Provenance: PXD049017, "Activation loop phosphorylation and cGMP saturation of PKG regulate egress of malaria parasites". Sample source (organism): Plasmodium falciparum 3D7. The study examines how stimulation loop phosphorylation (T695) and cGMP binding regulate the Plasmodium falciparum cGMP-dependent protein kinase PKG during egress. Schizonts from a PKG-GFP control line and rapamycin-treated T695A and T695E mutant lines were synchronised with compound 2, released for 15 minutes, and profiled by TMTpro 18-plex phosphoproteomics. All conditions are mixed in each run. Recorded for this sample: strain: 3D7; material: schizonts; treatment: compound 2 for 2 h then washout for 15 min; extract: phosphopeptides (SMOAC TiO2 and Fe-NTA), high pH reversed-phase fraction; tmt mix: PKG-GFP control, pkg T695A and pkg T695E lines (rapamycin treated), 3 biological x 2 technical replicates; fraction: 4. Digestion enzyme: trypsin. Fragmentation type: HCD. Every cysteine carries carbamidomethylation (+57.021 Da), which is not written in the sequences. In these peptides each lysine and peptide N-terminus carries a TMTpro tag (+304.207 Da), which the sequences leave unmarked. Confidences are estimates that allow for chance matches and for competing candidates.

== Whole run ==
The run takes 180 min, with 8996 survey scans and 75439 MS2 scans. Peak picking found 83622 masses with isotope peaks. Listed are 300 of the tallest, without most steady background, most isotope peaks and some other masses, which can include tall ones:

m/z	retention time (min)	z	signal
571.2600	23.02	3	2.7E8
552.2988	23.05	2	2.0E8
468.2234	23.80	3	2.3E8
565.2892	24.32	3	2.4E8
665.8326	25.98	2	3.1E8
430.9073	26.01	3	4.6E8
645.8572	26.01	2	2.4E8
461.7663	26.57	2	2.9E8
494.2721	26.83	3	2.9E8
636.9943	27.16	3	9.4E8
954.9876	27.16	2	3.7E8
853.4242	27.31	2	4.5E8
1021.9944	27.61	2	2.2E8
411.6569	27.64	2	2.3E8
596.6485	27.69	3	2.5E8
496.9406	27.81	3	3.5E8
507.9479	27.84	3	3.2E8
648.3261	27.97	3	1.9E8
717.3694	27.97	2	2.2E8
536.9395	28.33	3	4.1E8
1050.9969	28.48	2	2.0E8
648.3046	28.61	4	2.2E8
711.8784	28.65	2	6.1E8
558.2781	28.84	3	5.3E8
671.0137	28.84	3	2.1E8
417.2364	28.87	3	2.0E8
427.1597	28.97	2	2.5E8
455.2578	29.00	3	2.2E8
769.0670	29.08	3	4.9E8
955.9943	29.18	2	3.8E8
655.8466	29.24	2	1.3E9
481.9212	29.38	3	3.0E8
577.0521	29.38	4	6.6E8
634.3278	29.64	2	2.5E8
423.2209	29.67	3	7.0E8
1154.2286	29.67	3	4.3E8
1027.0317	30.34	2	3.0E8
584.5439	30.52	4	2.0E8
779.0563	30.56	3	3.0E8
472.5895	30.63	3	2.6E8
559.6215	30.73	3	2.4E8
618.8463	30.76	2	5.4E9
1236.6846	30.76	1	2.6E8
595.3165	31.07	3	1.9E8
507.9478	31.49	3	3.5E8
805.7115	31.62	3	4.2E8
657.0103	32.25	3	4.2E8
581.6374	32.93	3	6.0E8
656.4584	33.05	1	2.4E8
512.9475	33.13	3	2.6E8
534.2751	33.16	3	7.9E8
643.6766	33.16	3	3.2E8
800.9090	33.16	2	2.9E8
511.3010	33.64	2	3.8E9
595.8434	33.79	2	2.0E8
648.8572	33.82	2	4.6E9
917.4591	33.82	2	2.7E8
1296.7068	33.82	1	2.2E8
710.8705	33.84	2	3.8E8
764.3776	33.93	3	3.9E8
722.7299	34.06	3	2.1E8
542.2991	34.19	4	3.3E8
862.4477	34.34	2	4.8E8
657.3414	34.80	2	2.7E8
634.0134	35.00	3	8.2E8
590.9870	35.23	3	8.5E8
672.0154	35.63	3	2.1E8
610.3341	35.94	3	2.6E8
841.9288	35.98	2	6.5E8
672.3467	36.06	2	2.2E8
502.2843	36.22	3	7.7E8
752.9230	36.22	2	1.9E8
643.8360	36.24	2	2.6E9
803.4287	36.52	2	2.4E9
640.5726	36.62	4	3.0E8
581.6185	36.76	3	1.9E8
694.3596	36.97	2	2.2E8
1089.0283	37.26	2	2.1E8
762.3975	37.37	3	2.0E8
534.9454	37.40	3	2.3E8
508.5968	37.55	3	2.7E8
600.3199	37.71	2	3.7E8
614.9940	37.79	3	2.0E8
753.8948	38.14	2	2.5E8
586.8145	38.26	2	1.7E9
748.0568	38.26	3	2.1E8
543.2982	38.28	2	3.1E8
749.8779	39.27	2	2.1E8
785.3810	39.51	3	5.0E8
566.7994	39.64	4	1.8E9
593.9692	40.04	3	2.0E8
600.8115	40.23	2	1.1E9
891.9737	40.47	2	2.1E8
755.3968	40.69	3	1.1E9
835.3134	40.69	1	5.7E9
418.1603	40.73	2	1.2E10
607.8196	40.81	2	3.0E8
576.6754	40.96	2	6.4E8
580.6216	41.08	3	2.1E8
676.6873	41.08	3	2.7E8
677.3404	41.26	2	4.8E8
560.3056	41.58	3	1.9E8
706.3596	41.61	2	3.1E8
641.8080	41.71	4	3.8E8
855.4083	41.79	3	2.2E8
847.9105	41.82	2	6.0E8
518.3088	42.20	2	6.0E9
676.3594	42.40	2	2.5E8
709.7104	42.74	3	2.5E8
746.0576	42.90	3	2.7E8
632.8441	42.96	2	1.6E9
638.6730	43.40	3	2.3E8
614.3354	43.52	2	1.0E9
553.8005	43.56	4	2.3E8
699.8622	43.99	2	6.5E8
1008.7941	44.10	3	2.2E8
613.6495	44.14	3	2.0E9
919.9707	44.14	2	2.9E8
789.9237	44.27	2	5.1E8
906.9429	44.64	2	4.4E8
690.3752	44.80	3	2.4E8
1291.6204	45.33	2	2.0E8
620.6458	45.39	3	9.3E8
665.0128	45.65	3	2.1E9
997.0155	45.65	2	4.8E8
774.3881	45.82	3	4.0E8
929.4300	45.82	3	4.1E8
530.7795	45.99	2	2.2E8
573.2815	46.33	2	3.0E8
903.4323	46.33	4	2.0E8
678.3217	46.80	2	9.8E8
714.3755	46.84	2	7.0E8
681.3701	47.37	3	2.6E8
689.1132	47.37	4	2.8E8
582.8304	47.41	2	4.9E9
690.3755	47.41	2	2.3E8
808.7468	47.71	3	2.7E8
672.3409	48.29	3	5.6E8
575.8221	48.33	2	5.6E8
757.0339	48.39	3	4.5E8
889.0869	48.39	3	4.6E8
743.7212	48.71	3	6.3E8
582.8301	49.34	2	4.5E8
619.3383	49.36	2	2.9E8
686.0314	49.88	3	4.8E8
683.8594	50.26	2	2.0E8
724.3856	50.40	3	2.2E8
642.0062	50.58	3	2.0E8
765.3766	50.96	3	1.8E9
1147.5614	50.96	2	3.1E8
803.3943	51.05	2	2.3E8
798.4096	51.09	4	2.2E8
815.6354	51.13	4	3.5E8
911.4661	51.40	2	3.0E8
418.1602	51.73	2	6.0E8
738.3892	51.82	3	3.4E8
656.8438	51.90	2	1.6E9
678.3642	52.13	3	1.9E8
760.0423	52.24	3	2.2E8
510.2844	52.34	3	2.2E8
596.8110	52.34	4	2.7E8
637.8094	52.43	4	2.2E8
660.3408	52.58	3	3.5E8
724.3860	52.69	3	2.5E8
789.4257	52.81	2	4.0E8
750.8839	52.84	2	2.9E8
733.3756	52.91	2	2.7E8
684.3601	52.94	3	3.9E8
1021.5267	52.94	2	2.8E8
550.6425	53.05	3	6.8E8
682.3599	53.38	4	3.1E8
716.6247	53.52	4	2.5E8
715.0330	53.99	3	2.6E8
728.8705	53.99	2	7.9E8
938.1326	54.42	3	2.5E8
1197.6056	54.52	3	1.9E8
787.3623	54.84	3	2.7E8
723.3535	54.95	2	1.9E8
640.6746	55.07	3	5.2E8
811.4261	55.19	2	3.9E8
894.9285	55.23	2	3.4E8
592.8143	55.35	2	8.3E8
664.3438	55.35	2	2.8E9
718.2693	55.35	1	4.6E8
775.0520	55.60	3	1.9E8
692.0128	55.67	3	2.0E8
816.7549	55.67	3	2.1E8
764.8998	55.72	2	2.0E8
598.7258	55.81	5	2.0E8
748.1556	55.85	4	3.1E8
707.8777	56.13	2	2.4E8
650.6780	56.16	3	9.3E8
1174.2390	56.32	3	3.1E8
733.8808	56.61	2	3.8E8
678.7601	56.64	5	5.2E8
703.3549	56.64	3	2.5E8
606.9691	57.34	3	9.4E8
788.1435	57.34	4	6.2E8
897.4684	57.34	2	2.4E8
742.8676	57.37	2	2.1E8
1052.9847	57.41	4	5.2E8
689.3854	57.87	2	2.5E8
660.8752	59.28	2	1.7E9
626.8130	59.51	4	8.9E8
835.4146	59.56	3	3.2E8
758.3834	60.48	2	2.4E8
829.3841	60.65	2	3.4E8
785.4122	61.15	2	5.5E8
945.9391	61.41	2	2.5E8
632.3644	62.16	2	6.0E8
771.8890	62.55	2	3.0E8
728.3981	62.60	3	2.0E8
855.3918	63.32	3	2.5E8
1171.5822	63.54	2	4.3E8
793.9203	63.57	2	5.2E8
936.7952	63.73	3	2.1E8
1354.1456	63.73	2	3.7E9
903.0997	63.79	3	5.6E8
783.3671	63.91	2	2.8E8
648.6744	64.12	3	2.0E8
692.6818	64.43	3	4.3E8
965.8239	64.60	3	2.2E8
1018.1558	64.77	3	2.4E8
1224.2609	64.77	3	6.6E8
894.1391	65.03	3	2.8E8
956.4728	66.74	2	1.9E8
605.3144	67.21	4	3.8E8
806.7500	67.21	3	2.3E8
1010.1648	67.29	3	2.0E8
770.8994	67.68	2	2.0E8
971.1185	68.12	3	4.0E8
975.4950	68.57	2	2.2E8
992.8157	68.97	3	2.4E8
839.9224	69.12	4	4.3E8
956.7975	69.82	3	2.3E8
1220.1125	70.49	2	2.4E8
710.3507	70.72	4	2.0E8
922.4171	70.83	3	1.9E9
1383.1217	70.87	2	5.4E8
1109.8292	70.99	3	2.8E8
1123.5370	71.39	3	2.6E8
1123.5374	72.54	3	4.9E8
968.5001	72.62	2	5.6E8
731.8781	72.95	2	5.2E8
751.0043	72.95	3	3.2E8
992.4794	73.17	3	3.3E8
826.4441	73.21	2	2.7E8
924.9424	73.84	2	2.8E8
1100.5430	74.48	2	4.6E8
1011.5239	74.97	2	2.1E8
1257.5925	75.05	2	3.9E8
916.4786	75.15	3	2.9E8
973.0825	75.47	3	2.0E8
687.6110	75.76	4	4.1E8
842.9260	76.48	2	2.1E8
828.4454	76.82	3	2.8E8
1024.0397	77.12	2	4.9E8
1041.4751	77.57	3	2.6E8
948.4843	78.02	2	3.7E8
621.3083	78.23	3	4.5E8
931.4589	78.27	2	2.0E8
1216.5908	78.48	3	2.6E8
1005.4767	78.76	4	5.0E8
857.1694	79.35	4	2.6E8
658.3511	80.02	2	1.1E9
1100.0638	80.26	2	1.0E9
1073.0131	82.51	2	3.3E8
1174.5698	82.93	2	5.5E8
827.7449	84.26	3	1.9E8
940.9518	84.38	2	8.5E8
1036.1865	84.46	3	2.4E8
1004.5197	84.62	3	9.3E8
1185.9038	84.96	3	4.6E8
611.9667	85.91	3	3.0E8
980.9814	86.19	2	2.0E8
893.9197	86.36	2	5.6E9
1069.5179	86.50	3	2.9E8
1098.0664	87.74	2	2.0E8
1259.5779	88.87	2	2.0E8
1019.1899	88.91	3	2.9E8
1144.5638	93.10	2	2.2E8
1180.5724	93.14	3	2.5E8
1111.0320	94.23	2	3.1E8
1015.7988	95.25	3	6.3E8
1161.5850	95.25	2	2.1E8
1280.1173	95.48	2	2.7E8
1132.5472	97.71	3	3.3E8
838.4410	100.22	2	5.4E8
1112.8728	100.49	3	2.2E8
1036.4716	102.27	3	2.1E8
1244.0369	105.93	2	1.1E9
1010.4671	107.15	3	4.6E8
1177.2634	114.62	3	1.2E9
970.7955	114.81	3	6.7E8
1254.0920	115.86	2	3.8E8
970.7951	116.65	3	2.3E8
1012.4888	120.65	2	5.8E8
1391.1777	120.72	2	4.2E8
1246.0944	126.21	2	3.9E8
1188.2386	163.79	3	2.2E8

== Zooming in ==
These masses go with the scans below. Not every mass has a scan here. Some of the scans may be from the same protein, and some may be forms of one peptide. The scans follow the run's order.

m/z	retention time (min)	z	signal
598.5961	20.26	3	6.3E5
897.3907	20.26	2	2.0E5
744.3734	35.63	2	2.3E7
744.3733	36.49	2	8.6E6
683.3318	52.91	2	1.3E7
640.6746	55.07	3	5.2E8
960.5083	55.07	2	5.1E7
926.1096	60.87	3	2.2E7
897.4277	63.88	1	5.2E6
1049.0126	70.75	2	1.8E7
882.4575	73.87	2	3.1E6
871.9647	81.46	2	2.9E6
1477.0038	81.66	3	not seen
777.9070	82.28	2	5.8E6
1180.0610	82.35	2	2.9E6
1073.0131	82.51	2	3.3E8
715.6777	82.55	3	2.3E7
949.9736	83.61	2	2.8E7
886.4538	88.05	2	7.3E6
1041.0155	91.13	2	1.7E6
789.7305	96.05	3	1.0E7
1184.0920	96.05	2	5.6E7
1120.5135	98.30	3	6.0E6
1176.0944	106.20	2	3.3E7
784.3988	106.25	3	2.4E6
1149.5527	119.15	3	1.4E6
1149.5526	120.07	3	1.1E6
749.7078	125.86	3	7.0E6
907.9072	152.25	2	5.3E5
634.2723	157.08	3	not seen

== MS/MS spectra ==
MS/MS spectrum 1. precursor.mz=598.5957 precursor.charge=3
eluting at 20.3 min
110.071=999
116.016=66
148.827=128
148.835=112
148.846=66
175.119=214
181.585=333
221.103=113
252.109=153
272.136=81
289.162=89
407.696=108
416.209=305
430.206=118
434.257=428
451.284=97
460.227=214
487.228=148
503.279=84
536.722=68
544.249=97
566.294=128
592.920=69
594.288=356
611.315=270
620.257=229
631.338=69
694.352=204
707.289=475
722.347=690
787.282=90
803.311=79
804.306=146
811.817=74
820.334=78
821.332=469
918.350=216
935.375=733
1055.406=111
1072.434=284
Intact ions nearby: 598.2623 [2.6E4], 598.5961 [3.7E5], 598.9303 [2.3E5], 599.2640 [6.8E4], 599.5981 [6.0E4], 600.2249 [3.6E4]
Assignment: ECQHNNSCGNNR (prob. 99%)
Protein: AP2 domain transcription factor, putative (PF3D7_1107800, Q8IIS4)
Peak annotations: 110.071: imm(H), 175.119: y1, 252.109: int(HN), 272.136: y2-NH3, 289.162: y2, 430.206: b4^2+, 434.257: b1, 460.227: y4, 487.228: b5^2+, 536.722: y9^2+, 544.249: b6^2+, 566.294: a2, 592.920: p-NH3^3+, 594.288: b2, 620.257: y5, 694.352: a3, 707.289: y6, 722.347: b3, 804.306: y7-NH3, 821.332: y7, 918.350: y8-NH3, 935.375: y8, 1055.406: y9-NH3, 1072.434: y9

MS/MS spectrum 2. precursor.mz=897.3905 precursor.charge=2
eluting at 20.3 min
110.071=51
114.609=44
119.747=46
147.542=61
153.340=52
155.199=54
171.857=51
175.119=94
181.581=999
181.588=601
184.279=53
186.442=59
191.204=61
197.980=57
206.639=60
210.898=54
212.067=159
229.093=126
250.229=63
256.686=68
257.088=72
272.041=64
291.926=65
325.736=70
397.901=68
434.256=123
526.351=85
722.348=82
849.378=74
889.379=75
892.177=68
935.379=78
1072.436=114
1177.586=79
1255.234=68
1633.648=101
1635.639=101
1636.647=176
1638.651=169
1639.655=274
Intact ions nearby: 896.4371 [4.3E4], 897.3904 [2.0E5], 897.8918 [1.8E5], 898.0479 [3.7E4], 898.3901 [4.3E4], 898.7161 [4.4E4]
Same neutral mass as scan 1, in a different charge state and at about the same time. The peaks in common include that scan's b1, b3, y1, y8 and y9.
Assignment: ECQHNNSCGNNR (prob. 90%)
Protein: AP2 domain transcription factor, putative (PF3D7_1107800, Q8IIS4)
Peak annotations: 110.071: imm(H), 175.119: y1, 434.256: b1, 722.348: b3, 935.379: y8, 1072.436: y9

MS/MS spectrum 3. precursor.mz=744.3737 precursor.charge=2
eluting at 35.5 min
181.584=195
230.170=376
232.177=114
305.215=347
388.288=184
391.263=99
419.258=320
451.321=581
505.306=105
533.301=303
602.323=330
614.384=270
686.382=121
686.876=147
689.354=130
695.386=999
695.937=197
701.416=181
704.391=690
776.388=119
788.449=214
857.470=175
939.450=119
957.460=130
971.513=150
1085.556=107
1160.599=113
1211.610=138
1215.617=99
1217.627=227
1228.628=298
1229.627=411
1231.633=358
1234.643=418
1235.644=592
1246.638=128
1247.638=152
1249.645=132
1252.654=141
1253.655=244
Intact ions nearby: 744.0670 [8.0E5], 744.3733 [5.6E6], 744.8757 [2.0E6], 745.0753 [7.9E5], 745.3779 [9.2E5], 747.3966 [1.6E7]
Assignment: NNS[Phospho]SSYK (prob. 95%)
Protein: AP2 domain transcription factor, putative (PF3D7_1107800, Q8IIS4)
Peak annotations: 305.215: tag ion, 391.263: a1, 419.258: b1, 451.321: y1, 505.306: a2, 533.301: b2, 602.323: b3-H3PO4, 614.384: y2, 689.354: b4-H3PO4, 695.386: p-H3PO4^2+, 701.416: y3, 776.388: b5-H3PO4, 788.449: y4, 857.470: y5-H3PO4, 939.450: b6-H3PO4, 971.513: y6-H3PO4

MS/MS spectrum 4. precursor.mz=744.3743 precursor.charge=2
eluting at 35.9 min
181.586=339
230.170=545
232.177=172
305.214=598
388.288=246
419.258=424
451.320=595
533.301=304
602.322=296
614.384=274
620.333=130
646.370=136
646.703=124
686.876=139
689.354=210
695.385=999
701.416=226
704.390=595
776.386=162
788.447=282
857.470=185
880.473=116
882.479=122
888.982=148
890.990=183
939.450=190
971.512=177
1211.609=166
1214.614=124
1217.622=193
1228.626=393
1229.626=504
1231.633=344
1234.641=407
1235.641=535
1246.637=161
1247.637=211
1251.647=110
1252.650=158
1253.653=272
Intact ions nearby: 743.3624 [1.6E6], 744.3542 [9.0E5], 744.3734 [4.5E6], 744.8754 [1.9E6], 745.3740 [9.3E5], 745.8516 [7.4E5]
Same precursor as scan 3 and at about the same time. Shared peaks include that scan's b1, b2, y1, y2, y3 and y4.
Assignment: NNS[Phospho]SSYK (prob. 55%) / NNSS[Phospho]SYK (prob. 45%)
Protein: AP2 domain transcription factor, putative (PF3D7_1107800, Q8IIS4)
Peak annotations, assuming the first: 305.214: tag ion, 419.258: b1, 451.320: y1, 533.301: b2, 602.322: b3-H3PO4, 614.384: y2, 689.354: b4-H3PO4, 695.385: p-H3PO4^2+, 701.416: y3, 776.386: b5-H3PO4, 788.447: y4, 857.470: y5-H3PO4, 939.450: b6-H3PO4, 971.512: y6-H3PO4

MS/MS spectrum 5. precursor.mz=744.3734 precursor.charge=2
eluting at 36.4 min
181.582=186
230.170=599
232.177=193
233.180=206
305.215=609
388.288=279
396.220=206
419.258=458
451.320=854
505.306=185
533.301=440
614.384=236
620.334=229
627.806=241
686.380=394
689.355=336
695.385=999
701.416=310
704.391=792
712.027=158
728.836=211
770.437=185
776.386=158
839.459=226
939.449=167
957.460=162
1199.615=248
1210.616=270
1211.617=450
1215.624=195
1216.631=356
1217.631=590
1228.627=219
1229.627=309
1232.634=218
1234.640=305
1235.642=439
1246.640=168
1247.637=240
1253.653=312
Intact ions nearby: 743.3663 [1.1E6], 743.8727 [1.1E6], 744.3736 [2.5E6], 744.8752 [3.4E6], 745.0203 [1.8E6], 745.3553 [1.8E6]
Same precursor as scan 3. A modification may sit on another residue here, which would move the fragments between the two sites. Recurring here: that scan's b1, b2, y1, y2 and y3.
Assignment: NNSS[Phospho]SYK (prob. 95%)
Protein: AP2 domain transcription factor, putative (PF3D7_1107800, Q8IIS4)
Peak annotations: 305.215: tag ion, 419.258: b1, 451.320: y1, 505.306: a2, 533.301: b2, 614.384: y2, 620.334: b3, 689.355: b4-H3PO4, 695.385: p-H3PO4^2+, 701.416: y3, 770.437: y4-H3PO4, 776.386: b5-H3PO4, 939.449: b6-H3PO4

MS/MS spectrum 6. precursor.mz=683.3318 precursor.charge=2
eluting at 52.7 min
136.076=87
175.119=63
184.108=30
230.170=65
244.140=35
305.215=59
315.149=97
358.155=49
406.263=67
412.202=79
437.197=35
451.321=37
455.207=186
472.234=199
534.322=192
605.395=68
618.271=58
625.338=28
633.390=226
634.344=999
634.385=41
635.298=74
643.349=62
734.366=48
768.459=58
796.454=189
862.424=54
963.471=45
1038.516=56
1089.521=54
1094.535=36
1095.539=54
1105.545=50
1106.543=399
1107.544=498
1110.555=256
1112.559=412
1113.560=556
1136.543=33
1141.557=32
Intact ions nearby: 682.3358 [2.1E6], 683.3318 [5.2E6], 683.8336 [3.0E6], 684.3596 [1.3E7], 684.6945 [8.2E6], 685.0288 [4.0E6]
Assignment: TQVYPMS[Phospho]R (prob. 95%)
Protein: AP2 domain transcription factor, putative (PF3D7_1107800, Q8IIS4)
Peak annotations: 136.076: imm(Y), 175.119: y1, 244.140: y2-H3PO4, 305.215: tag ion, 406.263: b1, 472.234: y4-H3PO4, 534.322: b2, 605.395: a3, 633.390: b3, 634.344: p-H3PO4^2+, 635.298: y5-H3PO4, 734.366: y6-H3PO4, 768.459: a4, 796.454: b4, 862.424: y7-H3PO4

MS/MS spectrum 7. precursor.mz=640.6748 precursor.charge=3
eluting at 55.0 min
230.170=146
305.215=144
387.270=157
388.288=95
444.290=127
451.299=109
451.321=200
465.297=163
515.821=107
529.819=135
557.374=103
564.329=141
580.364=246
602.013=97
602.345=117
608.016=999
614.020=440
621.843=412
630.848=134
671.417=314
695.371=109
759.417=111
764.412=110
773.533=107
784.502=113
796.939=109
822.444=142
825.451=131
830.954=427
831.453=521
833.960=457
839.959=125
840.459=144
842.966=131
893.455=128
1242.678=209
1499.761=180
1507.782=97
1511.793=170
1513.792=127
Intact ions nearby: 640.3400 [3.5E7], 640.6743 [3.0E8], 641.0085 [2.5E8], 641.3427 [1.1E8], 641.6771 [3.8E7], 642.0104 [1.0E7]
Assignment: RLNLQES[Phospho]DEK (prob. 99%)
Protein: AP2 domain transcription factor, putative (PF3D7_1107800, Q8IIS4)
Peak annotations: 305.215: tag ion, 451.321: y1, 465.297: b5^2+, 529.819: b6^2+, 557.374: b2-NH3, 564.329: b7-H3PO4^2+, 580.364: y2, 608.016: p-H3PO4^3+, 621.843: b8-H3PO4^2+, 671.417: b3-NH3, 764.412: y4-H3PO4, 784.502: b4-NH3, 893.455: y5-H3PO4, 1242.678: b8-H3PO4

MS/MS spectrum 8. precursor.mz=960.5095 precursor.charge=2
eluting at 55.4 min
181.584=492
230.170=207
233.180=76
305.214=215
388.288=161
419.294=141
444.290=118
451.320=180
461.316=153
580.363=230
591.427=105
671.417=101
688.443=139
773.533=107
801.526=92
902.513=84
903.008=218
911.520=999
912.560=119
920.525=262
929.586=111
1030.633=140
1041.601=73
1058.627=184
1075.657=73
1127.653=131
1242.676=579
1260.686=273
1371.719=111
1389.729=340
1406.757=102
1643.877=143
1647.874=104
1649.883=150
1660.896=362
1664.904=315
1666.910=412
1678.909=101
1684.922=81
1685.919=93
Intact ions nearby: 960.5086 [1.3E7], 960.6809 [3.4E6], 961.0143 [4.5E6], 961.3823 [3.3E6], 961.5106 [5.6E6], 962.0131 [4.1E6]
Assignment: RLNLQES[Phospho]DEK (prob. 99%)
Protein: AP2 domain transcription factor, putative (PF3D7_1107800, Q8IIS4)
Peak annotations: 305.214: tag ion, 451.320: y1, 461.316: b1, 580.363: y2, 671.417: b3-NH3, 688.443: b3, 773.533: a4, 801.526: b4, 911.520: p-H3PO4^2+, 912.560: b5-NH3, 929.586: b5, 1030.633: a6, 1041.601: b6-NH3, 1058.627: b6, 1127.653: b7-H3PO4, 1242.676: b8-H3PO4, 1371.719: b9-H3PO4

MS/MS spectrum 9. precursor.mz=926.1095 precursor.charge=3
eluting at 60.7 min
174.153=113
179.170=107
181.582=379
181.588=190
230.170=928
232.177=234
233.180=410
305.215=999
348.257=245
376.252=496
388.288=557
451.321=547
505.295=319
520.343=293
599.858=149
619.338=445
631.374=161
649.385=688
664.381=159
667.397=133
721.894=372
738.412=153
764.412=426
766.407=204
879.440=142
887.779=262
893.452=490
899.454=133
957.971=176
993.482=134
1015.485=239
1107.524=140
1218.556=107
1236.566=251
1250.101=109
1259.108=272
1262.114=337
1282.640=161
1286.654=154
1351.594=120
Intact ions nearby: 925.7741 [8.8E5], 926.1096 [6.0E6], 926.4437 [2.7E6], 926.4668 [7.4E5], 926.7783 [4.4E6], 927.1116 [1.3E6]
Assignment: AENFKEDENNDDES[Phospho]K (prob. 99%)
Protein: Bifunctional glucose-6-phosphate 1-dehydrogenase/6-phosphogluconolactonase (GluPho, Q8IKU0)
Peak annotations: 305.215: tag ion, 348.257: a1, 376.252: b1, 451.321: y1, 505.295: b2, 520.343: y2-H3PO4, 599.858: b5^2+, 619.338: b3, 649.385: y3-H3PO4, 664.381: b6^2+, 721.894: b7^2+, 738.412: a4, 764.412: y4-H3PO4, 766.407: b4, 879.440: y5-H3PO4, 893.452: p-H3PO4^3+, 957.971: b11^2+, 993.482: y6-H3PO4, 1015.485: b12^2+, 1107.524: y7-H3PO4, 1236.566: y8-H3PO4, 1351.594: y9-H3PO4

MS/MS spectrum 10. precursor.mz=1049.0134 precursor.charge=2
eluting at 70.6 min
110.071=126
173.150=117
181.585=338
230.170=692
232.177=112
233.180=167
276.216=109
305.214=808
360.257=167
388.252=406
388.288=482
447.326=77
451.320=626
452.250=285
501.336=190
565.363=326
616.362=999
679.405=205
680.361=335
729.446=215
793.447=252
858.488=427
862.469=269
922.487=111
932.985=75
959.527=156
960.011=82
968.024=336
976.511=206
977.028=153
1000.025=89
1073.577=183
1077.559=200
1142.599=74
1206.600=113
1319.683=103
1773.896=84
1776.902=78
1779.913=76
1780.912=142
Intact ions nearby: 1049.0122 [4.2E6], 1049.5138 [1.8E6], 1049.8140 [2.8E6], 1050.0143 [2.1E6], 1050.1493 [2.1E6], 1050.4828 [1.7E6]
Assignment: M[Oxidation]LDLETNS[Phospho]NNNK (prob. 98%)
Protein: AP2 domain transcription factor, putative (PF3D7_1107800, Q8IIS4)
Peak annotations: 305.214: tag ion, 451.320: y1, 452.250: b1, 501.336: b2-CH4SO, 565.363: y2, 616.362: b3-CH4SO, 679.405: y3, 680.361: b3, 729.446: b4-CH4SO, 793.447: b4, 858.488: b5-CH4SO, 862.469: y5-H3PO4, 922.487: b5, 976.511: y6-H3PO4, 1000.025: p-H3PO4^2+, 1073.577: b7-CH4SO, 1077.559: y7-H3PO4, 1206.600: b8-H3PO4, 1319.683: y9-H3PO4

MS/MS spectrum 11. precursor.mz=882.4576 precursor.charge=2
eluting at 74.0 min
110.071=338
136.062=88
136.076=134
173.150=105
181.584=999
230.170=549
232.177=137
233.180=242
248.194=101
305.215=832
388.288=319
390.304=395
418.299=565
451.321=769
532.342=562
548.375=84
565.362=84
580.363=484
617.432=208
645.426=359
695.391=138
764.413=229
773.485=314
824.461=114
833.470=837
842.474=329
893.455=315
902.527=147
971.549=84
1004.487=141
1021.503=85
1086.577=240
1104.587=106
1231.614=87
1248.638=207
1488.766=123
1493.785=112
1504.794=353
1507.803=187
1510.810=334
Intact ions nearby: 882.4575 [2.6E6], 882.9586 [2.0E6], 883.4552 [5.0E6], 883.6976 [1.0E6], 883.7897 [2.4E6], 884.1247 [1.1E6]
Relative to scan 8, the neutral mass is about 156.10 Da lighter. Shared peaks include scan 8's y1 and y2. Moved by the same mass: scan 8's b3 to 532.342 (b2 here), b4 to 645.426 (b3 here), b5 to 773.485 (b4 here), b6 to 902.527 (b5 here).
Assignment: LNLQES[Phospho]DEK (prob. 99%)
Protein: AP2 domain transcription factor, putative (PF3D7_1107800, Q8IIS4)
Peak annotations: 305.215: tag ion, 390.304: a1, 418.299: b1, 451.321: y1, 532.342: b2, 580.363: y2, 617.432: a3, 645.426: b3, 695.391: y3, 764.413: y4-H3PO4, 773.485: b4, 833.470: p-H3PO4^2+, 893.455: y5-H3PO4, 902.527: b5, 971.549: b6-H3PO4, 1086.577: b7-H3PO4, 1248.638: y8-H3PO4

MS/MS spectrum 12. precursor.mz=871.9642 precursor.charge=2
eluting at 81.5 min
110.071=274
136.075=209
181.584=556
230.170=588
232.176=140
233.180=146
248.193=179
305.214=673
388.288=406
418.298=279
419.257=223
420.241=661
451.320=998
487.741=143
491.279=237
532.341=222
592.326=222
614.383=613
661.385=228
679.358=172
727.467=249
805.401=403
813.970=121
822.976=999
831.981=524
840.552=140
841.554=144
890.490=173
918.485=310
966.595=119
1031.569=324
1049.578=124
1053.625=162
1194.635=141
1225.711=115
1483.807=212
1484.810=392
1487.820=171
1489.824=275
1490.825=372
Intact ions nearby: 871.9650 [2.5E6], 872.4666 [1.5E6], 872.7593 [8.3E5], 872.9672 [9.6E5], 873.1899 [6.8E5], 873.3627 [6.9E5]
Assignment: DATSGS[Phospho]LLYK (prob. 98%)
Protein: AP2 domain transcription factor, putative (PF3D7_1107800, Q8IIS4)
Peak annotations: 136.075: imm(Y), 305.214: tag ion, 420.241: b1, 451.320: y1, 491.279: b2, 592.326: b3, 614.383: y2, 679.358: b4, 727.467: y3, 805.401: b6-H3PO4, 822.976: p-H3PO4^2+, 840.552: y4, 841.554: y4 M+1, 918.485: b7-H3PO4, 966.595: y6-H3PO4, 1031.569: b8-H3PO4, 1053.625: y7-H3PO4, 1194.635: b9-H3PO4, 1225.711: y9-H3PO4

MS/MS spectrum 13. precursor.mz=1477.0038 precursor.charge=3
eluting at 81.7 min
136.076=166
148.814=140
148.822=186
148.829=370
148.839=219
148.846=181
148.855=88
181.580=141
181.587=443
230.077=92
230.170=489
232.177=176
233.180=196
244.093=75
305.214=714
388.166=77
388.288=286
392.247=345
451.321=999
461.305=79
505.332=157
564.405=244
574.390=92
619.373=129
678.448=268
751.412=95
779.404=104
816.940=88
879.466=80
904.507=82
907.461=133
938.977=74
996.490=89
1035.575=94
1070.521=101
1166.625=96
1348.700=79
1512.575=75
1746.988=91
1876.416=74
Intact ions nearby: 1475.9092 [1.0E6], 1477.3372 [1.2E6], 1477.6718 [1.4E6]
Assignment: SLNCQYKEEDDEYQDNDYNDDMNNENIK via the M+1 peak (prob. 75%) / SLNCQYKEEDDEYQDN[Deamidated]DYNDDMNNENIK (prob. 5%) / SLNCQYKEEDDEYQDNDYN[Deamidated]DDMNNENIK (prob. 5%) / anything else (prob. 15%)
Protein: AP2 domain transcription factor, putative (PF3D7_1107800, Q8IIS4)
Peak annotations, assuming the first: 136.076: imm(Y), 305.214: tag ion, 388.166: int(LNC), 392.247: b1, 451.321: y1, 505.332: b2, 564.405: y2, 619.373: b3, 678.448: y3, 751.412: a4, 779.404: b4, 879.466: a5, 904.507: y5-NH3, 907.461: b5, 1035.575: y6, 1070.521: b6, 1166.625: y7

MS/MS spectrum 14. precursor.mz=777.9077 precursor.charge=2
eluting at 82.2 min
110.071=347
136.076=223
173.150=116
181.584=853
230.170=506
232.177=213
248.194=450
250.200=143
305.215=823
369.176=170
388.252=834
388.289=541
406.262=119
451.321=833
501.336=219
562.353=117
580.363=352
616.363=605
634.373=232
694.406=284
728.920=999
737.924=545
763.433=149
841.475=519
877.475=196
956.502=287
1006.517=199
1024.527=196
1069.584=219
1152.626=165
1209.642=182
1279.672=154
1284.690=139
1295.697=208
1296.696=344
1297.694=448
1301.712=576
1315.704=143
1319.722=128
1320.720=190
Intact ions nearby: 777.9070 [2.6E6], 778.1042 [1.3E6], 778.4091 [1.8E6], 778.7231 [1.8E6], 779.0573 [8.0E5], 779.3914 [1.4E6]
Assignment: T[Phospho]LDFNEK (prob. 99%)
Protein: AP2 domain transcription factor, putative (PF3D7_1107800, Q8IIS4)
Peak annotations: 305.215: tag ion, 451.321: y1, 501.336: b2-H3PO4, 562.353: y2-H2O, 580.363: y2, 616.363: b3-H3PO4, 694.406: y3, 728.920: p-H3PO4^2+, 763.433: b4-H3PO4, 841.475: y4, 877.475: b5-H3PO4, 956.502: y5, 1006.517: b6-H3PO4, 1069.584: y6

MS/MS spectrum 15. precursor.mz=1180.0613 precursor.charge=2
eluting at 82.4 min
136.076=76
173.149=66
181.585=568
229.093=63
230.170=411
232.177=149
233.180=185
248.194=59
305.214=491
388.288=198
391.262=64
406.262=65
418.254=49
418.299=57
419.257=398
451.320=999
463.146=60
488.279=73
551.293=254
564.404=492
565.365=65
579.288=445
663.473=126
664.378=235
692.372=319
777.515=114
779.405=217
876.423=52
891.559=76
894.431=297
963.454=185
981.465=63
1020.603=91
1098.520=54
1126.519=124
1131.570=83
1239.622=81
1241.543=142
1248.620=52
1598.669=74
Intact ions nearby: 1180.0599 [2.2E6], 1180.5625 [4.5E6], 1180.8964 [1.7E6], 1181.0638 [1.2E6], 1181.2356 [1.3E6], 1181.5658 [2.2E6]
Assignment: NCLSDS[Phospho]YDENNVIK (prob. 99%)
Protein: AP2 domain transcription factor, putative (PF3D7_1107800, Q8IIS4)
Peak annotations: 136.076: imm(Y), 229.093: int(NN), 305.214: tag ion, 391.262: a1, 419.257: b1, 451.320: y1, 551.293: a2, 564.404: y2, 579.288: b2, 663.473: y3, 664.378: a3, 692.372: b3, 777.515: y4, 779.405: b4, 876.423: b5-H2O, 891.559: y5, 894.431: b5, 963.454: b6-H3PO4, 1020.603: y6, 1126.519: b7-H3PO4, 1241.543: b8-H3PO4, 1598.669: b11-H3PO4

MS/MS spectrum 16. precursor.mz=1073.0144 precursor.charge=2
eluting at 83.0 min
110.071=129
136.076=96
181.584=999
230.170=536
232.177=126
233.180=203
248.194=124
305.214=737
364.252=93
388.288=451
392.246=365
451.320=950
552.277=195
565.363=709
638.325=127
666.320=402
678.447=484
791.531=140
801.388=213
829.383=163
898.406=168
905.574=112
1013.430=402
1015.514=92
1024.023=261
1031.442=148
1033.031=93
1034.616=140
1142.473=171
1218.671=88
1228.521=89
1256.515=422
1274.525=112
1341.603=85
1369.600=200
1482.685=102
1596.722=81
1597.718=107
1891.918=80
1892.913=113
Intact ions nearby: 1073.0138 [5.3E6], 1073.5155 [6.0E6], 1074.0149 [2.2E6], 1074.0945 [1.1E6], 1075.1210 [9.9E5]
Assignment: SCNYS[Phospho]DENILNK (prob. 99%)
Protein: AP2 domain transcription factor, putative (PF3D7_1107800, Q8IIS4)
Peak annotations: 136.076: imm(Y), 305.214: tag ion, 364.252: a1, 392.246: b1, 451.320: y1, 552.277: b2, 565.363: y2, 638.325: a3, 666.320: b3, 678.447: y3, 791.531: y4, 801.388: a4, 829.383: b4, 898.406: b5-H3PO4, 905.574: y5, 1013.430: b6-H3PO4, 1024.023: p-H3PO4^2+, 1034.616: y6, 1142.473: b7-H3PO4, 1218.671: y8-H3PO4, 1256.515: b8-H3PO4, 1369.600: b9-H3PO4, 1482.685: b10-H3PO4, 1596.722: b11-H3PO4, 1597.718: b11-H3PO4 M+1

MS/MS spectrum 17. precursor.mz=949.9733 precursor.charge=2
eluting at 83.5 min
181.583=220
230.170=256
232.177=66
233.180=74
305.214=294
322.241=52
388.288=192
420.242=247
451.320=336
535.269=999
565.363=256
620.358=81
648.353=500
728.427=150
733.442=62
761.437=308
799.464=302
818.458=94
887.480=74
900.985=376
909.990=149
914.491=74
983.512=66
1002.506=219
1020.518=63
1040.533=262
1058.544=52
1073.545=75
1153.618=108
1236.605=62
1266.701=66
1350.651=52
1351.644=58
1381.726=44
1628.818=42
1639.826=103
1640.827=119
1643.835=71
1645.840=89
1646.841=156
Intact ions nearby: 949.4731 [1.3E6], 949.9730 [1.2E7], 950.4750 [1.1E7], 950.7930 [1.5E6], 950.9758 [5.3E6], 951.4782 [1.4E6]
Assignment: DDIIGS[Phospho]DAYNK (prob. 99%)
Protein: AP2 domain transcription factor, putative (PF3D7_1107800, Q8IIS4)
Peak annotations: 305.214: tag ion, 420.242: b1, 451.320: y1, 535.269: b2, 565.363: y2, 620.358: a3, 648.353: b3, 728.427: y3, 733.442: a4, 761.437: b4, 799.464: y4, 818.458: b5, 887.480: b6-H3PO4, 900.985: p-H3PO4^2+, 914.491: y5, 983.512: y6-H3PO4, 1002.506: b7-H3PO4, 1040.533: y7-H3PO4, 1073.545: b8-H3PO4, 1153.618: y8-H3PO4, 1236.605: b9-H3PO4, 1266.701: y9-H3PO4, 1350.651: b10-H3PO4, 1351.644: b10-H3PO4 M+1, 1381.726: y10-H3PO4

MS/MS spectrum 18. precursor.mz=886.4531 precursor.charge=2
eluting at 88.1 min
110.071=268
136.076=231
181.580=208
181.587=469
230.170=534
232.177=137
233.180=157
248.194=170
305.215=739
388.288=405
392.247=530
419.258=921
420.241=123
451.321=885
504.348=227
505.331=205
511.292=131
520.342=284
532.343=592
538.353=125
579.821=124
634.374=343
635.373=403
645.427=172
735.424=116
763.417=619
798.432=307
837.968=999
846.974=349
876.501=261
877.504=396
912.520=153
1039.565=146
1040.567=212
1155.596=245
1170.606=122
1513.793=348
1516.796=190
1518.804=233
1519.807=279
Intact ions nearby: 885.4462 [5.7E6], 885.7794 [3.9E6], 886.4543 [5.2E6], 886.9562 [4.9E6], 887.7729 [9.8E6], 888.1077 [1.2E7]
Assignment: SIEEIYDS[Phospho]K (prob. 99%)
Protein: Bifunctional glucose-6-phosphate 1-dehydrogenase/6-phosphogluconolactonase (GluPho, Q8IKU0)
Peak annotations: 136.076: imm(Y), 305.215: tag ion, 392.247: b1, 451.321: y1, 505.331: b2, 520.342: y2-H3PO4, 634.374: b3, 635.373: y3-H3PO4, 735.424: a4, 763.417: b4, 798.432: y4-H3PO4, 876.501: b5, 1039.565: b6, 1040.567: y6-H3PO4

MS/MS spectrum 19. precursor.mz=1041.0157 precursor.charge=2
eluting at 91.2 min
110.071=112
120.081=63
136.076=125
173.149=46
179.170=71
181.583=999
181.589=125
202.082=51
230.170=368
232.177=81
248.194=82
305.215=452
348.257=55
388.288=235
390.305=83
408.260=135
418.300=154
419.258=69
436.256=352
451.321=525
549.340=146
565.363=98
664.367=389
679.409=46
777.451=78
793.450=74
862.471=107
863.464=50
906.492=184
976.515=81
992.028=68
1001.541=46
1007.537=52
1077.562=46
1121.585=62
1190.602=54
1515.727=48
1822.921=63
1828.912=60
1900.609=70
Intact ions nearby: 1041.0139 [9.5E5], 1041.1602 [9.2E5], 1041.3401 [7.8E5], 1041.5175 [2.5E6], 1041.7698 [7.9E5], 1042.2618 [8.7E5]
Relative to scan 10, this peptide measures about 16.00 Da lighter. The peaks in common include that scan's y1, y2 and y3. Shifted by that mass: scan 10's b1 to 436.256, b3 to 664.367, b4 to 777.451, b5 to 906.492.
Assignment: MLDLETNS[Phospho]NNNK (prob. 99%)
Protein: AP2 domain transcription factor, putative (PF3D7_1107800, Q8IIS4)
Peak annotations: 305.215: tag ion, 408.260: a1, 436.256: b1, 451.321: y1, 549.340: b2, 565.363: y2, 664.367: b3, 679.409: y3, 777.451: b4, 793.450: y4, 862.471: y5-H3PO4, 906.492: b5, 976.515: y6-H3PO4, 992.028: p-H3PO4^2+, 1007.537: b6, 1077.562: y7-H3PO4, 1121.585: b7, 1190.602: b8-H3PO4

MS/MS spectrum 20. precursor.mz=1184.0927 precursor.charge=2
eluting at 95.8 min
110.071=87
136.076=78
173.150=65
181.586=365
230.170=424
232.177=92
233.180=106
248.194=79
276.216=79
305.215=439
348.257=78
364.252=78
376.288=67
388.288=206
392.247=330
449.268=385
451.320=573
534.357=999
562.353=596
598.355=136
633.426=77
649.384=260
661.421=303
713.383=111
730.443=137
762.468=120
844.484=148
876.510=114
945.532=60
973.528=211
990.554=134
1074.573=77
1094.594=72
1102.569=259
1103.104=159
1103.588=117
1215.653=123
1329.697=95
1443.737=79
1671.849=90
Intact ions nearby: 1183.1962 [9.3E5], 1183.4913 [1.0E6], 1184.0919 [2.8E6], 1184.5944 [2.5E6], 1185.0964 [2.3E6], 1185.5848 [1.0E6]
Assignment: SGLVS[Phospho]NEELNNLDM[Oxidation]K (prob. 99%)
Protein: AP2 domain transcription factor, putative (PF3D7_1107800, Q8IIS4)
Peak annotations: 305.215: tag ion, 364.252: a1, 392.247: b1, 449.268: b2, 451.320: y1, 534.357: a3, 562.353: b3, 598.355: y2, 633.426: a4, 649.384: y3-CH4SO, 661.421: b4, 713.383: y3, 730.443: b5-H3PO4, 762.468: y4-CH4SO, 844.484: b6-H3PO4, 876.510: y5-CH4SO, 973.528: b7-H3PO4, 990.554: y6-CH4SO, 1102.569: b8-H3PO4, 1215.653: b9-H3PO4, 1329.697: b10-H3PO4, 1443.737: b11-H3PO4, 1671.849: b13-H3PO4

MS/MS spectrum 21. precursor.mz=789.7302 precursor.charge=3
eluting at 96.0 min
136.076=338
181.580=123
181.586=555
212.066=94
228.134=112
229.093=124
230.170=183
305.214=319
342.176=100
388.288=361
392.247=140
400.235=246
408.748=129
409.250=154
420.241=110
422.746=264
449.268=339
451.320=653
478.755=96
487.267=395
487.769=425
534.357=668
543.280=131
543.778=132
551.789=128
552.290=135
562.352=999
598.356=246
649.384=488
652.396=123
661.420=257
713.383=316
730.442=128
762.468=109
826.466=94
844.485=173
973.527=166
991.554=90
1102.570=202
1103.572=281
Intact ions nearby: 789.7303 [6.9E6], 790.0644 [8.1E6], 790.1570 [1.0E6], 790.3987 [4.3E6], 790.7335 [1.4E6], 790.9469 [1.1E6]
The same neutral mass as scan 20, at another charge and at about the same time. The peaks in common include that scan's b1, b2, b3, b4, y1, y2 and y3.
Assignment: SGLVS[Phospho]NEELNNLDM[Oxidation]K (prob. 99%)
Protein: AP2 domain transcription factor, putative (PF3D7_1107800, Q8IIS4)
Peak annotations: 228.134: int(LN), 229.093: int(NN), 305.214: tag ion, 342.176: int(LNN), 392.247: b1, 449.268: b2, 451.320: y1, 534.357: a3, 562.352: b3, 598.356: y2, 649.384: y3-CH4SO, 661.420: b4, 713.383: y3, 730.442: b5-H3PO4, 762.468: y4-CH4SO, 826.466: y4, 844.485: b6-H3PO4, 973.527: b7-H3PO4, 1102.570: b8-H3PO4

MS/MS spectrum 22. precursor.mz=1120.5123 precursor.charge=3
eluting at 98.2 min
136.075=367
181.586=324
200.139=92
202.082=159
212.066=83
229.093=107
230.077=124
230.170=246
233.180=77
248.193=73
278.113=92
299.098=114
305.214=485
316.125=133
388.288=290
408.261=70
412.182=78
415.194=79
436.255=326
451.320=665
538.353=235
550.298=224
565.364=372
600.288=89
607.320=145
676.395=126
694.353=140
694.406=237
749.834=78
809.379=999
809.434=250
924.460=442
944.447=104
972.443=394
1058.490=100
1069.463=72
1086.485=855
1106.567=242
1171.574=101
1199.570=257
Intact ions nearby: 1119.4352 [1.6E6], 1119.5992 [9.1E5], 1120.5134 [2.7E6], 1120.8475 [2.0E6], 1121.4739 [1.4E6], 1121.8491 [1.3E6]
Assignment: MNGSDYNISNNVAEDNIS[Phospho]IDDENK (prob. 95%)
Protein: Bifunctional glucose-6-phosphate 1-dehydrogenase/6-phosphogluconolactonase (GluPho, Q8IKU0)
Peak annotations: 136.075: imm(Y), 202.082: int(SN), 229.093: int(NN), 230.077: int(DN), 278.113: int(YN), 305.214: tag ion, 316.125: int(SNN), 408.261: a1, 415.194: int(SNNV), 436.255: b1, 451.320: y1, 550.298: b2, 565.364: y2, 607.320: b3, 676.395: y3-H2O, 694.353: b4, 694.406: y3, 809.379: b5, 809.434: y4, 924.460: y5, 944.447: a6, 972.443: b6, 1058.490: a7, 1069.463: b7-NH3, 1086.485: b7, 1106.567: y7-H3PO4, 1171.574: a8, 1199.570: b8

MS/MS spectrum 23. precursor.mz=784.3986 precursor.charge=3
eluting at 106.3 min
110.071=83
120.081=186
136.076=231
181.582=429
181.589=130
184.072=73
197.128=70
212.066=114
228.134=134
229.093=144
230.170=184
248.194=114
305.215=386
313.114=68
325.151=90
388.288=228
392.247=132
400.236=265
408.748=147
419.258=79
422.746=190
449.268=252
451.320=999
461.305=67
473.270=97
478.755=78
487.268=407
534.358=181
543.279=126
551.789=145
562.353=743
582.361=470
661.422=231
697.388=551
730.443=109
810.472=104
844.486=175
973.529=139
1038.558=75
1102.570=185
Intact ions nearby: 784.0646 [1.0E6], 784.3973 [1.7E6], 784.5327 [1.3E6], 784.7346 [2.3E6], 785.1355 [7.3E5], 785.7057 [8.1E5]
Against scan 21, the neutral mass is about 15.99 Da lighter. The peaks in common include scan 21's b1, b2, b3, b4 and y1. Shifted by that mass: that scan's y2 to 582.361, y3 to 697.388, y4 to 810.472.
Assignment: SGLVS[Phospho]NEELNNLDMK (prob. 99%)
Protein: AP2 domain transcription factor, putative (PF3D7_1107800, Q8IIS4)
Peak annotations: 228.134: int(LN), 229.093: int(NN), 305.215: tag ion, 392.247: b1, 449.268: b2, 451.320: y1, 534.358: a3, 562.353: b3, 582.361: y2, 661.422: b4, 697.388: y3, 730.443: b5-H3PO4, 810.472: y4, 844.486: b6-H3PO4, 973.529: b7-H3PO4, 1038.558: y6, 1102.570: b8-H3PO4

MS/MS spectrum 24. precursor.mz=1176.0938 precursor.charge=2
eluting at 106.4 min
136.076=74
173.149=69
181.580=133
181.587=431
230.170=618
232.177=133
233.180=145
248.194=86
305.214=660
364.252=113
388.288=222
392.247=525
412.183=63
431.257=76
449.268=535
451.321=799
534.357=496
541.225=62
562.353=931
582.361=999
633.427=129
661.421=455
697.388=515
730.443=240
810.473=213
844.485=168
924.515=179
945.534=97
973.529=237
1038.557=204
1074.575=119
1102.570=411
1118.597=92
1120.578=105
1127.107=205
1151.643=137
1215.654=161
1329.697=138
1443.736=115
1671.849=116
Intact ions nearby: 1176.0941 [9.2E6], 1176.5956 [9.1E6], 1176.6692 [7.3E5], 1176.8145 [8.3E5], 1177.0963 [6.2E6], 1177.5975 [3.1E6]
The same neutral mass as scan 23, in a different charge state and at about the same time. Recurring here: that scan's b2, b3, b4, y1, y2, y3, y4 and y6.
Assignment: SGLVS[Phospho]NEELNNLDMK (prob. 99%)
Protein: AP2 domain transcription factor, putative (PF3D7_1107800, Q8IIS4)
Peak annotations: 305.214: tag ion, 364.252: a1, 392.247: b1, 431.257: b2-H2O, 449.268: b2, 451.321: y1, 534.357: a3, 562.353: b3, 582.361: y2, 633.427: a4, 661.421: b4, 697.388: y3, 730.443: b5-H3PO4, 810.473: y4, 844.485: b6-H3PO4, 924.515: y5, 973.529: b7-H3PO4, 1038.557: y6, 1102.570: b8-H3PO4, 1127.107: p-H3PO4^2+, 1151.643: y7, 1215.654: b9-H3PO4, 1329.697: b10-H3PO4, 1443.736: b11-H3PO4, 1671.849: b13-H3PO4

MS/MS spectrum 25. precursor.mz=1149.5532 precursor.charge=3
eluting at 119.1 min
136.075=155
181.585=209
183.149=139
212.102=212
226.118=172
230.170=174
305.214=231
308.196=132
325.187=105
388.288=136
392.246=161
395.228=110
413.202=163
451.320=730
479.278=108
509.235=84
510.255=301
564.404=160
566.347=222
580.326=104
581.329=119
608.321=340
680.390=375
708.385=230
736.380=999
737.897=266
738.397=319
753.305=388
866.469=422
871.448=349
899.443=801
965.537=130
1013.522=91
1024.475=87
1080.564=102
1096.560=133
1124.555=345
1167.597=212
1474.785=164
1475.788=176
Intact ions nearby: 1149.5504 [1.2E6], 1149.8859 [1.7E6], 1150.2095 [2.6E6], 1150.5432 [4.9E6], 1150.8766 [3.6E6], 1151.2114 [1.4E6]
Assignment: LNENNNLY[Phospho]LNCLSDSYDENNVIK (prob. 35%) / LNENNNLYLNCLSDSY[Phospho]DENNVIK (prob. 10%) / LNENNNLYLNCLSDS[Phospho]YDENNVIK (prob. 5%) / LNENNNLYLNCLS[Phospho]DSYDENNVIK (prob. 5%) / anything else (prob. 45%)
Protein: AP2 domain transcription factor, putative (PF3D7_1107800, Q8IIS4), if the peptide is right
Peak annotations, assuming the first: 136.075: imm(Y), 305.214: tag ion, 451.320: y1, 564.404: y2, 871.448: b5-H2O

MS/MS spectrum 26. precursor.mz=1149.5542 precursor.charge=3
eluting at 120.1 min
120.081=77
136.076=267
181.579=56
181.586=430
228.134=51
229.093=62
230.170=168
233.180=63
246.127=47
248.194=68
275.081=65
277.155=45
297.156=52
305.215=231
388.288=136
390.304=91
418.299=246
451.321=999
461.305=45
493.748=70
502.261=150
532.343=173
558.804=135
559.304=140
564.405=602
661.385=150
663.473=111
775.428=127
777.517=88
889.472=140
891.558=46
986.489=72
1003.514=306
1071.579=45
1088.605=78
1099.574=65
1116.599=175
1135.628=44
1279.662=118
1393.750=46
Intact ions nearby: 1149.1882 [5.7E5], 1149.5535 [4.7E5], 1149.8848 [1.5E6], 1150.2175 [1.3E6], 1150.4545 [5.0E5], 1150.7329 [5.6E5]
Assignment: LNENNNLYLNCLS[Phospho]DSYDENNVIK (prob. 40%) / LNENNNLYLNCLSDS[Phospho]YDENNVIK (prob. 35%) / LNENNNLYLNCLSDSY[Phospho]DENNVIK (prob. 25%)
Protein: AP2 domain transcription factor, putative (PF3D7_1107800, Q8IIS4)
Peak annotations, assuming the first: 136.076: imm(Y), 228.134: int(NL), 229.093: int(NN), 275.081: int(NC), 277.155: int(LY), 305.215: tag ion, 390.304: a1, 418.299: b1, 451.321: y1, 532.343: b2, 564.405: y2, 661.385: b3, 663.473: y3, 775.428: b4, 777.517: y4, 889.472: b5, 891.558: y5, 986.489: b6-NH3, 1003.514: b6, 1088.605: a7, 1099.574: b7-NH3, 1116.599: b7, 1135.628: y7, 1279.662: b8

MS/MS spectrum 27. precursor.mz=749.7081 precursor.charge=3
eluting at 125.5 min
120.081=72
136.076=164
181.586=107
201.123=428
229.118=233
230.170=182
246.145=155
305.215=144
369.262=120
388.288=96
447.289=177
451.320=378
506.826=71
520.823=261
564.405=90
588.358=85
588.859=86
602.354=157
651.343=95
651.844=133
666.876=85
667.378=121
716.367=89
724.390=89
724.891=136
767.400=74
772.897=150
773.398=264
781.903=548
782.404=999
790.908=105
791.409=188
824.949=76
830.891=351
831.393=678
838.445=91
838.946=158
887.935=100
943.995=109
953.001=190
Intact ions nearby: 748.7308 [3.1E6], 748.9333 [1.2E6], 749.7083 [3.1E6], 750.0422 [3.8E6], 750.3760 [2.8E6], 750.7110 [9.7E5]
Assignment: KSS[Phospho]FYEDDLLDIN (prob. 65%) / KS[Phospho]SFYEDDLLDIN (prob. 30%)
Protein: Bifunctional glucose-6-phosphate 1-dehydrogenase/6-phosphogluconolactonase (GluPho, Q8IKU0)
Peak annotations, assuming the first: 120.081: imm(F), 136.076: imm(Y), 229.118: y2-NH3, 246.145: y2, 305.215: tag ion, 369.262: b1^2+, 447.289: b3-H3PO4^2+, 520.823: b4-H3PO4^2+, 602.354: b5-H3PO4^2+, 651.343: b5^2+, 651.844: b5^2+ M+1, 666.876: b6-H3PO4^2+, 667.378: b6-H3PO4^2+ M+1, 724.390: b7-H3PO4^2+, 724.891: b7-H3PO4^2+ M+1, 781.903: b8-H3PO4^2+, 782.404: b8-H3PO4^2+ M+1, 830.891: b8^2+, 831.393: b8^2+ M+1, 838.445: b9-H3PO4^2+, 838.946: b9-H3PO4^2+ M+1

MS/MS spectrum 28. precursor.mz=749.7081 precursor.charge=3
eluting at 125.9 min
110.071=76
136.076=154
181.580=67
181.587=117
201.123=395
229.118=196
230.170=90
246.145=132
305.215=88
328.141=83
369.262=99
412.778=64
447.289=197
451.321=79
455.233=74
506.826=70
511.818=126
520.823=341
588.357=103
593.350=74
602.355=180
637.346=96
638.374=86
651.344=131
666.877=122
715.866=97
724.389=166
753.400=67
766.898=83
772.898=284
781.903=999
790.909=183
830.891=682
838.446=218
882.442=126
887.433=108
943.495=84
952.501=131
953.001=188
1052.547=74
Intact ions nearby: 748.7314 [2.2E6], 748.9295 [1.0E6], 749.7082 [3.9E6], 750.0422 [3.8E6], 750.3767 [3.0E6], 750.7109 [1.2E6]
Assignment: KSS[Phospho]FYEDDLLDIN (prob. 90%) / KS[Phospho]SFYEDDLLDIN (prob. 5%)
Protein: Bifunctional glucose-6-phosphate 1-dehydrogenase/6-phosphogluconolactonase (GluPho, Q8IKU0)
Peak annotations, assuming the first: 136.076: imm(Y), 229.118: y2-NH3, 246.145: y2, 305.215: tag ion, 369.262: b1^2+, 412.778: b2^2+, 447.289: b3-H3PO4^2+, 520.823: b4-H3PO4^2+, 602.355: b5-H3PO4^2+, 651.344: b5^2+, 666.877: b6-H3PO4^2+, 715.866: b6^2+, 724.389: b7-H3PO4^2+, 781.903: b8-H3PO4^2+, 830.891: b8^2+, 838.446: b9-H3PO4^2+, 887.433: b9^2+, 952.501: b11-H3PO4^2+, 953.001: b11-H3PO4^2+ M+1

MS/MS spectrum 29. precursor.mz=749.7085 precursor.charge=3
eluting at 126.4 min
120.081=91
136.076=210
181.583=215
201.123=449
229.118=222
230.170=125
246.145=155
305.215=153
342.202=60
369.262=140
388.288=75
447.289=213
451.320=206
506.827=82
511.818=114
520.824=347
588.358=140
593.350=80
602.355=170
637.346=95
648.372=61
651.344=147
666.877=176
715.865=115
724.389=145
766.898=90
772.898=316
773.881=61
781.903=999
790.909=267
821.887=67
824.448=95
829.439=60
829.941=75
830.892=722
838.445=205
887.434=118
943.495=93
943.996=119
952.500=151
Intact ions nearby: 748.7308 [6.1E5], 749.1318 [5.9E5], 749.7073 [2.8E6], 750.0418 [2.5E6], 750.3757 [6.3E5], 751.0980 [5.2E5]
Same precursor as scan 28 and at about the same time. Recurring here: scan 28's b1^2+, b5^2+, b6^2+, b8^2+, b9^2+ and y2.
Assignment: KSS[Phospho]FYEDDLLDIN (prob. 70%) / KS[Phospho]SFYEDDLLDIN (prob. 30%)
Protein: Bifunctional glucose-6-phosphate 1-dehydrogenase/6-phosphogluconolactonase (GluPho, Q8IKU0)
Peak annotations, assuming the first: 120.081: imm(F), 136.076: imm(Y), 229.118: y2-NH3, 246.145: y2, 305.215: tag ion, 342.202: int(DLL), 369.262: b1^2+, 447.289: b3-H3PO4^2+, 520.824: b4-H3PO4^2+, 602.355: b5-H3PO4^2+, 651.344: b5^2+, 666.877: b6-H3PO4^2+, 715.865: b6^2+, 724.389: b7-H3PO4^2+, 781.903: b8-H3PO4^2+, 821.887: b8-H2O^2+, 830.892: b8^2+, 838.445: b9-H3PO4^2+, 887.434: b9^2+, 952.500: b11-H3PO4^2+

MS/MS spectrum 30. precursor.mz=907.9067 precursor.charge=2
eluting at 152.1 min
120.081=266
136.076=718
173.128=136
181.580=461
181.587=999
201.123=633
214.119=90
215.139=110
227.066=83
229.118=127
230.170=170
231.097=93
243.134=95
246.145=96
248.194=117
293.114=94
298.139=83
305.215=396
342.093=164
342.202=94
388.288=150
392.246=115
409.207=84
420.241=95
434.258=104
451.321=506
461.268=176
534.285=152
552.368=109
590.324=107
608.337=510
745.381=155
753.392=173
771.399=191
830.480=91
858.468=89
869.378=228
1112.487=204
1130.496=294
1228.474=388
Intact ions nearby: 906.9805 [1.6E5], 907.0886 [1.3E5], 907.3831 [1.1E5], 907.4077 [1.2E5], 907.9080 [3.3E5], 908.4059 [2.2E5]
Assignment: SS[Phospho]FYEDDLLDIN (prob. 98%)
Protein: Bifunctional glucose-6-phosphate 1-dehydrogenase/6-phosphogluconolactonase (GluPho, Q8IKU0)
Peak annotations: 120.081: imm(F), 136.076: imm(Y), 229.118: y2-NH3, 246.145: y2, 305.215: tag ion, 342.202: int(DLL), 392.246: b1, 461.268: b2-H3PO4, 608.337: b3-H3PO4, 771.399: b4-H3PO4, 869.378: b4, 1130.496: b7-H3PO4, 1228.474: b7

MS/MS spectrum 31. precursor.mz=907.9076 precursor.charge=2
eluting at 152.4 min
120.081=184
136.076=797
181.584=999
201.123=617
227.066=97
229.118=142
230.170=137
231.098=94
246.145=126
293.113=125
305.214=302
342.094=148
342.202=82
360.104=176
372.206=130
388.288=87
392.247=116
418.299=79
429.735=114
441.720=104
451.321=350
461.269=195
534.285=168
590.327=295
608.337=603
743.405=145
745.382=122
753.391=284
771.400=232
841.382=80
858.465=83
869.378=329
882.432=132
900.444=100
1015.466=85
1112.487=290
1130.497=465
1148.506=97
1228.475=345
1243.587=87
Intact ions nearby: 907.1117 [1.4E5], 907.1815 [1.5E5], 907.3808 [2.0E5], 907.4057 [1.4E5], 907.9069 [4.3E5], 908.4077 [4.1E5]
Same precursor as scan 30 and at about the same time. Recurring here: that scan's b1, b4, b7 and y2.
Assignment: SS[Phospho]FYEDDLLDIN (prob. 98%)
Protein: Bifunctional glucose-6-phosphate 1-dehydrogenase/6-phosphogluconolactonase (GluPho, Q8IKU0)
Peak annotations: 120.081: imm(F), 136.076: imm(Y), 229.118: y2-NH3, 246.145: y2, 293.113: int(YE), 305.214: tag ion, 342.094: int(EDD-H2O), 342.202: int(DLL), 360.104: int(EDD), 392.247: b1, 461.269: b2-H3PO4, 608.337: b3-H3PO4, 771.400: b4-H3PO4, 841.382: a4, 869.378: b4, 900.444: b5-H3PO4, 1015.466: b6-H3PO4, 1130.497: b7-H3PO4, 1228.475: b7, 1243.587: b8-H3PO4

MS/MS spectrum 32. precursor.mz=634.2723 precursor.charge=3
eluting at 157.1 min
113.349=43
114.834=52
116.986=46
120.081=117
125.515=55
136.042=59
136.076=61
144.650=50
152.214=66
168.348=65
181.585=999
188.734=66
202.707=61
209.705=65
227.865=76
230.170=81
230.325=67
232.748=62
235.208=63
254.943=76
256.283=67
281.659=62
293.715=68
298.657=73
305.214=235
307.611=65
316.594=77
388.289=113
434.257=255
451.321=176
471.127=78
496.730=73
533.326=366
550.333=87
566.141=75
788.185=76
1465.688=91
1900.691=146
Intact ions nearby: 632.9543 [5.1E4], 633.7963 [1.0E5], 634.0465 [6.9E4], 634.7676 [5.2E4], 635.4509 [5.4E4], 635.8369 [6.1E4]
Assignment: none found

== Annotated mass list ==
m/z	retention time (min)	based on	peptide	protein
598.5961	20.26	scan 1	ECQHNNSCGNNR	AP2 domain transcription factor, putative (Q8IIS4)
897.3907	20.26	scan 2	ECQHNNSCGNNR	AP2 domain transcription factor, putative (Q8IIS4)
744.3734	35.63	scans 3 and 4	NNS[Phospho]SSYK	AP2 domain transcription factor, putative (Q8IIS4)
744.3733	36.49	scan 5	NNSS[Phospho]SYK	AP2 domain transcription factor, putative (Q8IIS4)
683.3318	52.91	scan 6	TQVYPMS[Phospho]R	AP2 domain transcription factor, putative (Q8IIS4)
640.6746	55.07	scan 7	RLNLQES[Phospho]DEK	AP2 domain transcription factor, putative (Q8IIS4)
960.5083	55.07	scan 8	RLNLQES[Phospho]DEK	AP2 domain transcription factor, putative (Q8IIS4)
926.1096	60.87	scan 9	AENFKEDENNDDES[Phospho]K	GluPho
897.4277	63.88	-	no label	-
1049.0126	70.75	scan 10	M[Oxidation]LDLETNS[Phospho]NNNK	AP2 domain transcription factor, putative (Q8IIS4)
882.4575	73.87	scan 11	LNLQES[Phospho]DEK	AP2 domain transcription factor, putative (Q8IIS4)
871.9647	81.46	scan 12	DATSGS[Phospho]LLYK	AP2 domain transcription factor, putative (Q8IIS4)
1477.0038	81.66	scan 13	SLNCQYKEEDDEYQDNDYNDDMNNENIK via the M+1 peak (uncertain)	AP2 domain transcription factor, putative (Q8IIS4)
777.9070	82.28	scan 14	T[Phospho]LDFNEK	AP2 domain transcription factor, putative (Q8IIS4)
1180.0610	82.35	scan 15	NCLSDS[Phospho]YDENNVIK	AP2 domain transcription factor, putative (Q8IIS4)
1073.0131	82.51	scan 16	SCNYS[Phospho]DENILNK	AP2 domain transcription factor, putative (Q8IIS4)
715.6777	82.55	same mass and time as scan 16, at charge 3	SCNYS[Phospho]DENILNK	AP2 domain transcription factor, putative (Q8IIS4)
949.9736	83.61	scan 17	DDIIGS[Phospho]DAYNK	AP2 domain transcription factor, putative (Q8IIS4)
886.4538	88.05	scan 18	SIEEIYDS[Phospho]K	GluPho
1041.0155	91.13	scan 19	MLDLETNS[Phospho]NNNK	AP2 domain transcription factor, putative (Q8IIS4)
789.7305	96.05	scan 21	SGLVS[Phospho]NEELNNLDM[Oxidation]K	AP2 domain transcription factor, putative (Q8IIS4)
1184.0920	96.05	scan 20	SGLVS[Phospho]NEELNNLDM[Oxidation]K	AP2 domain transcription factor, putative (Q8IIS4)
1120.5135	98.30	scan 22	MNGSDYNISNNVAEDNIS[Phospho]IDDENK	GluPho
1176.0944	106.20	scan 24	SGLVS[Phospho]NEELNNLDMK	AP2 domain transcription factor, putative (Q8IIS4)
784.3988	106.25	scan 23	SGLVS[Phospho]NEELNNLDMK	AP2 domain transcription factor, putative (Q8IIS4)
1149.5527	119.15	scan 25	LNENNNLY[Phospho]LNCLSDSYDENNVIK (only a guess)	AP2 domain transcription factor, putative (Q8IIS4), if the peptide is right
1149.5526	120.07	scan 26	LNENNNLYLNCLS[Phospho]DSYDENNVIK (site uncertain)	AP2 domain transcription factor, putative (Q8IIS4)
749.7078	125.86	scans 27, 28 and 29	KSS[Phospho]FYEDDLLDIN (site uncertain)	GluPho
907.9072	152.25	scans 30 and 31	SS[Phospho]FYEDDLLDIN	GluPho
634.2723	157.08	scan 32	no label	-

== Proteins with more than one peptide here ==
- Scans 1, 2, 3, 4, 5, 6, 7, 8, 10, 11, 12, 13, 14, 15, 16, 17, 19, 20, 21, 23, 24 and 26: 14 peptides of AP2 domain transcription factor, putative (PF3D7_1107800, Q8IIS4). These scans cover residues 1-12, 76-83, 110-124, 213-222, 256-278, 281-301, 306-312, 381-387, 393-420, 776-787 and 885-896 of its 1828 residues. Scan 25 may belong here too.
- Scans 9, 18, 22, 27, 28, 29, 30 and 31: 5 peptides of Bifunctional glucose-6-phosphate 1-dehydrogenase/6-phosphogluconolactonase (GluPho, Q8IKU0). These scans cover residues 315-323, 460-483, 688-702 and 898-910 of its 910 residues.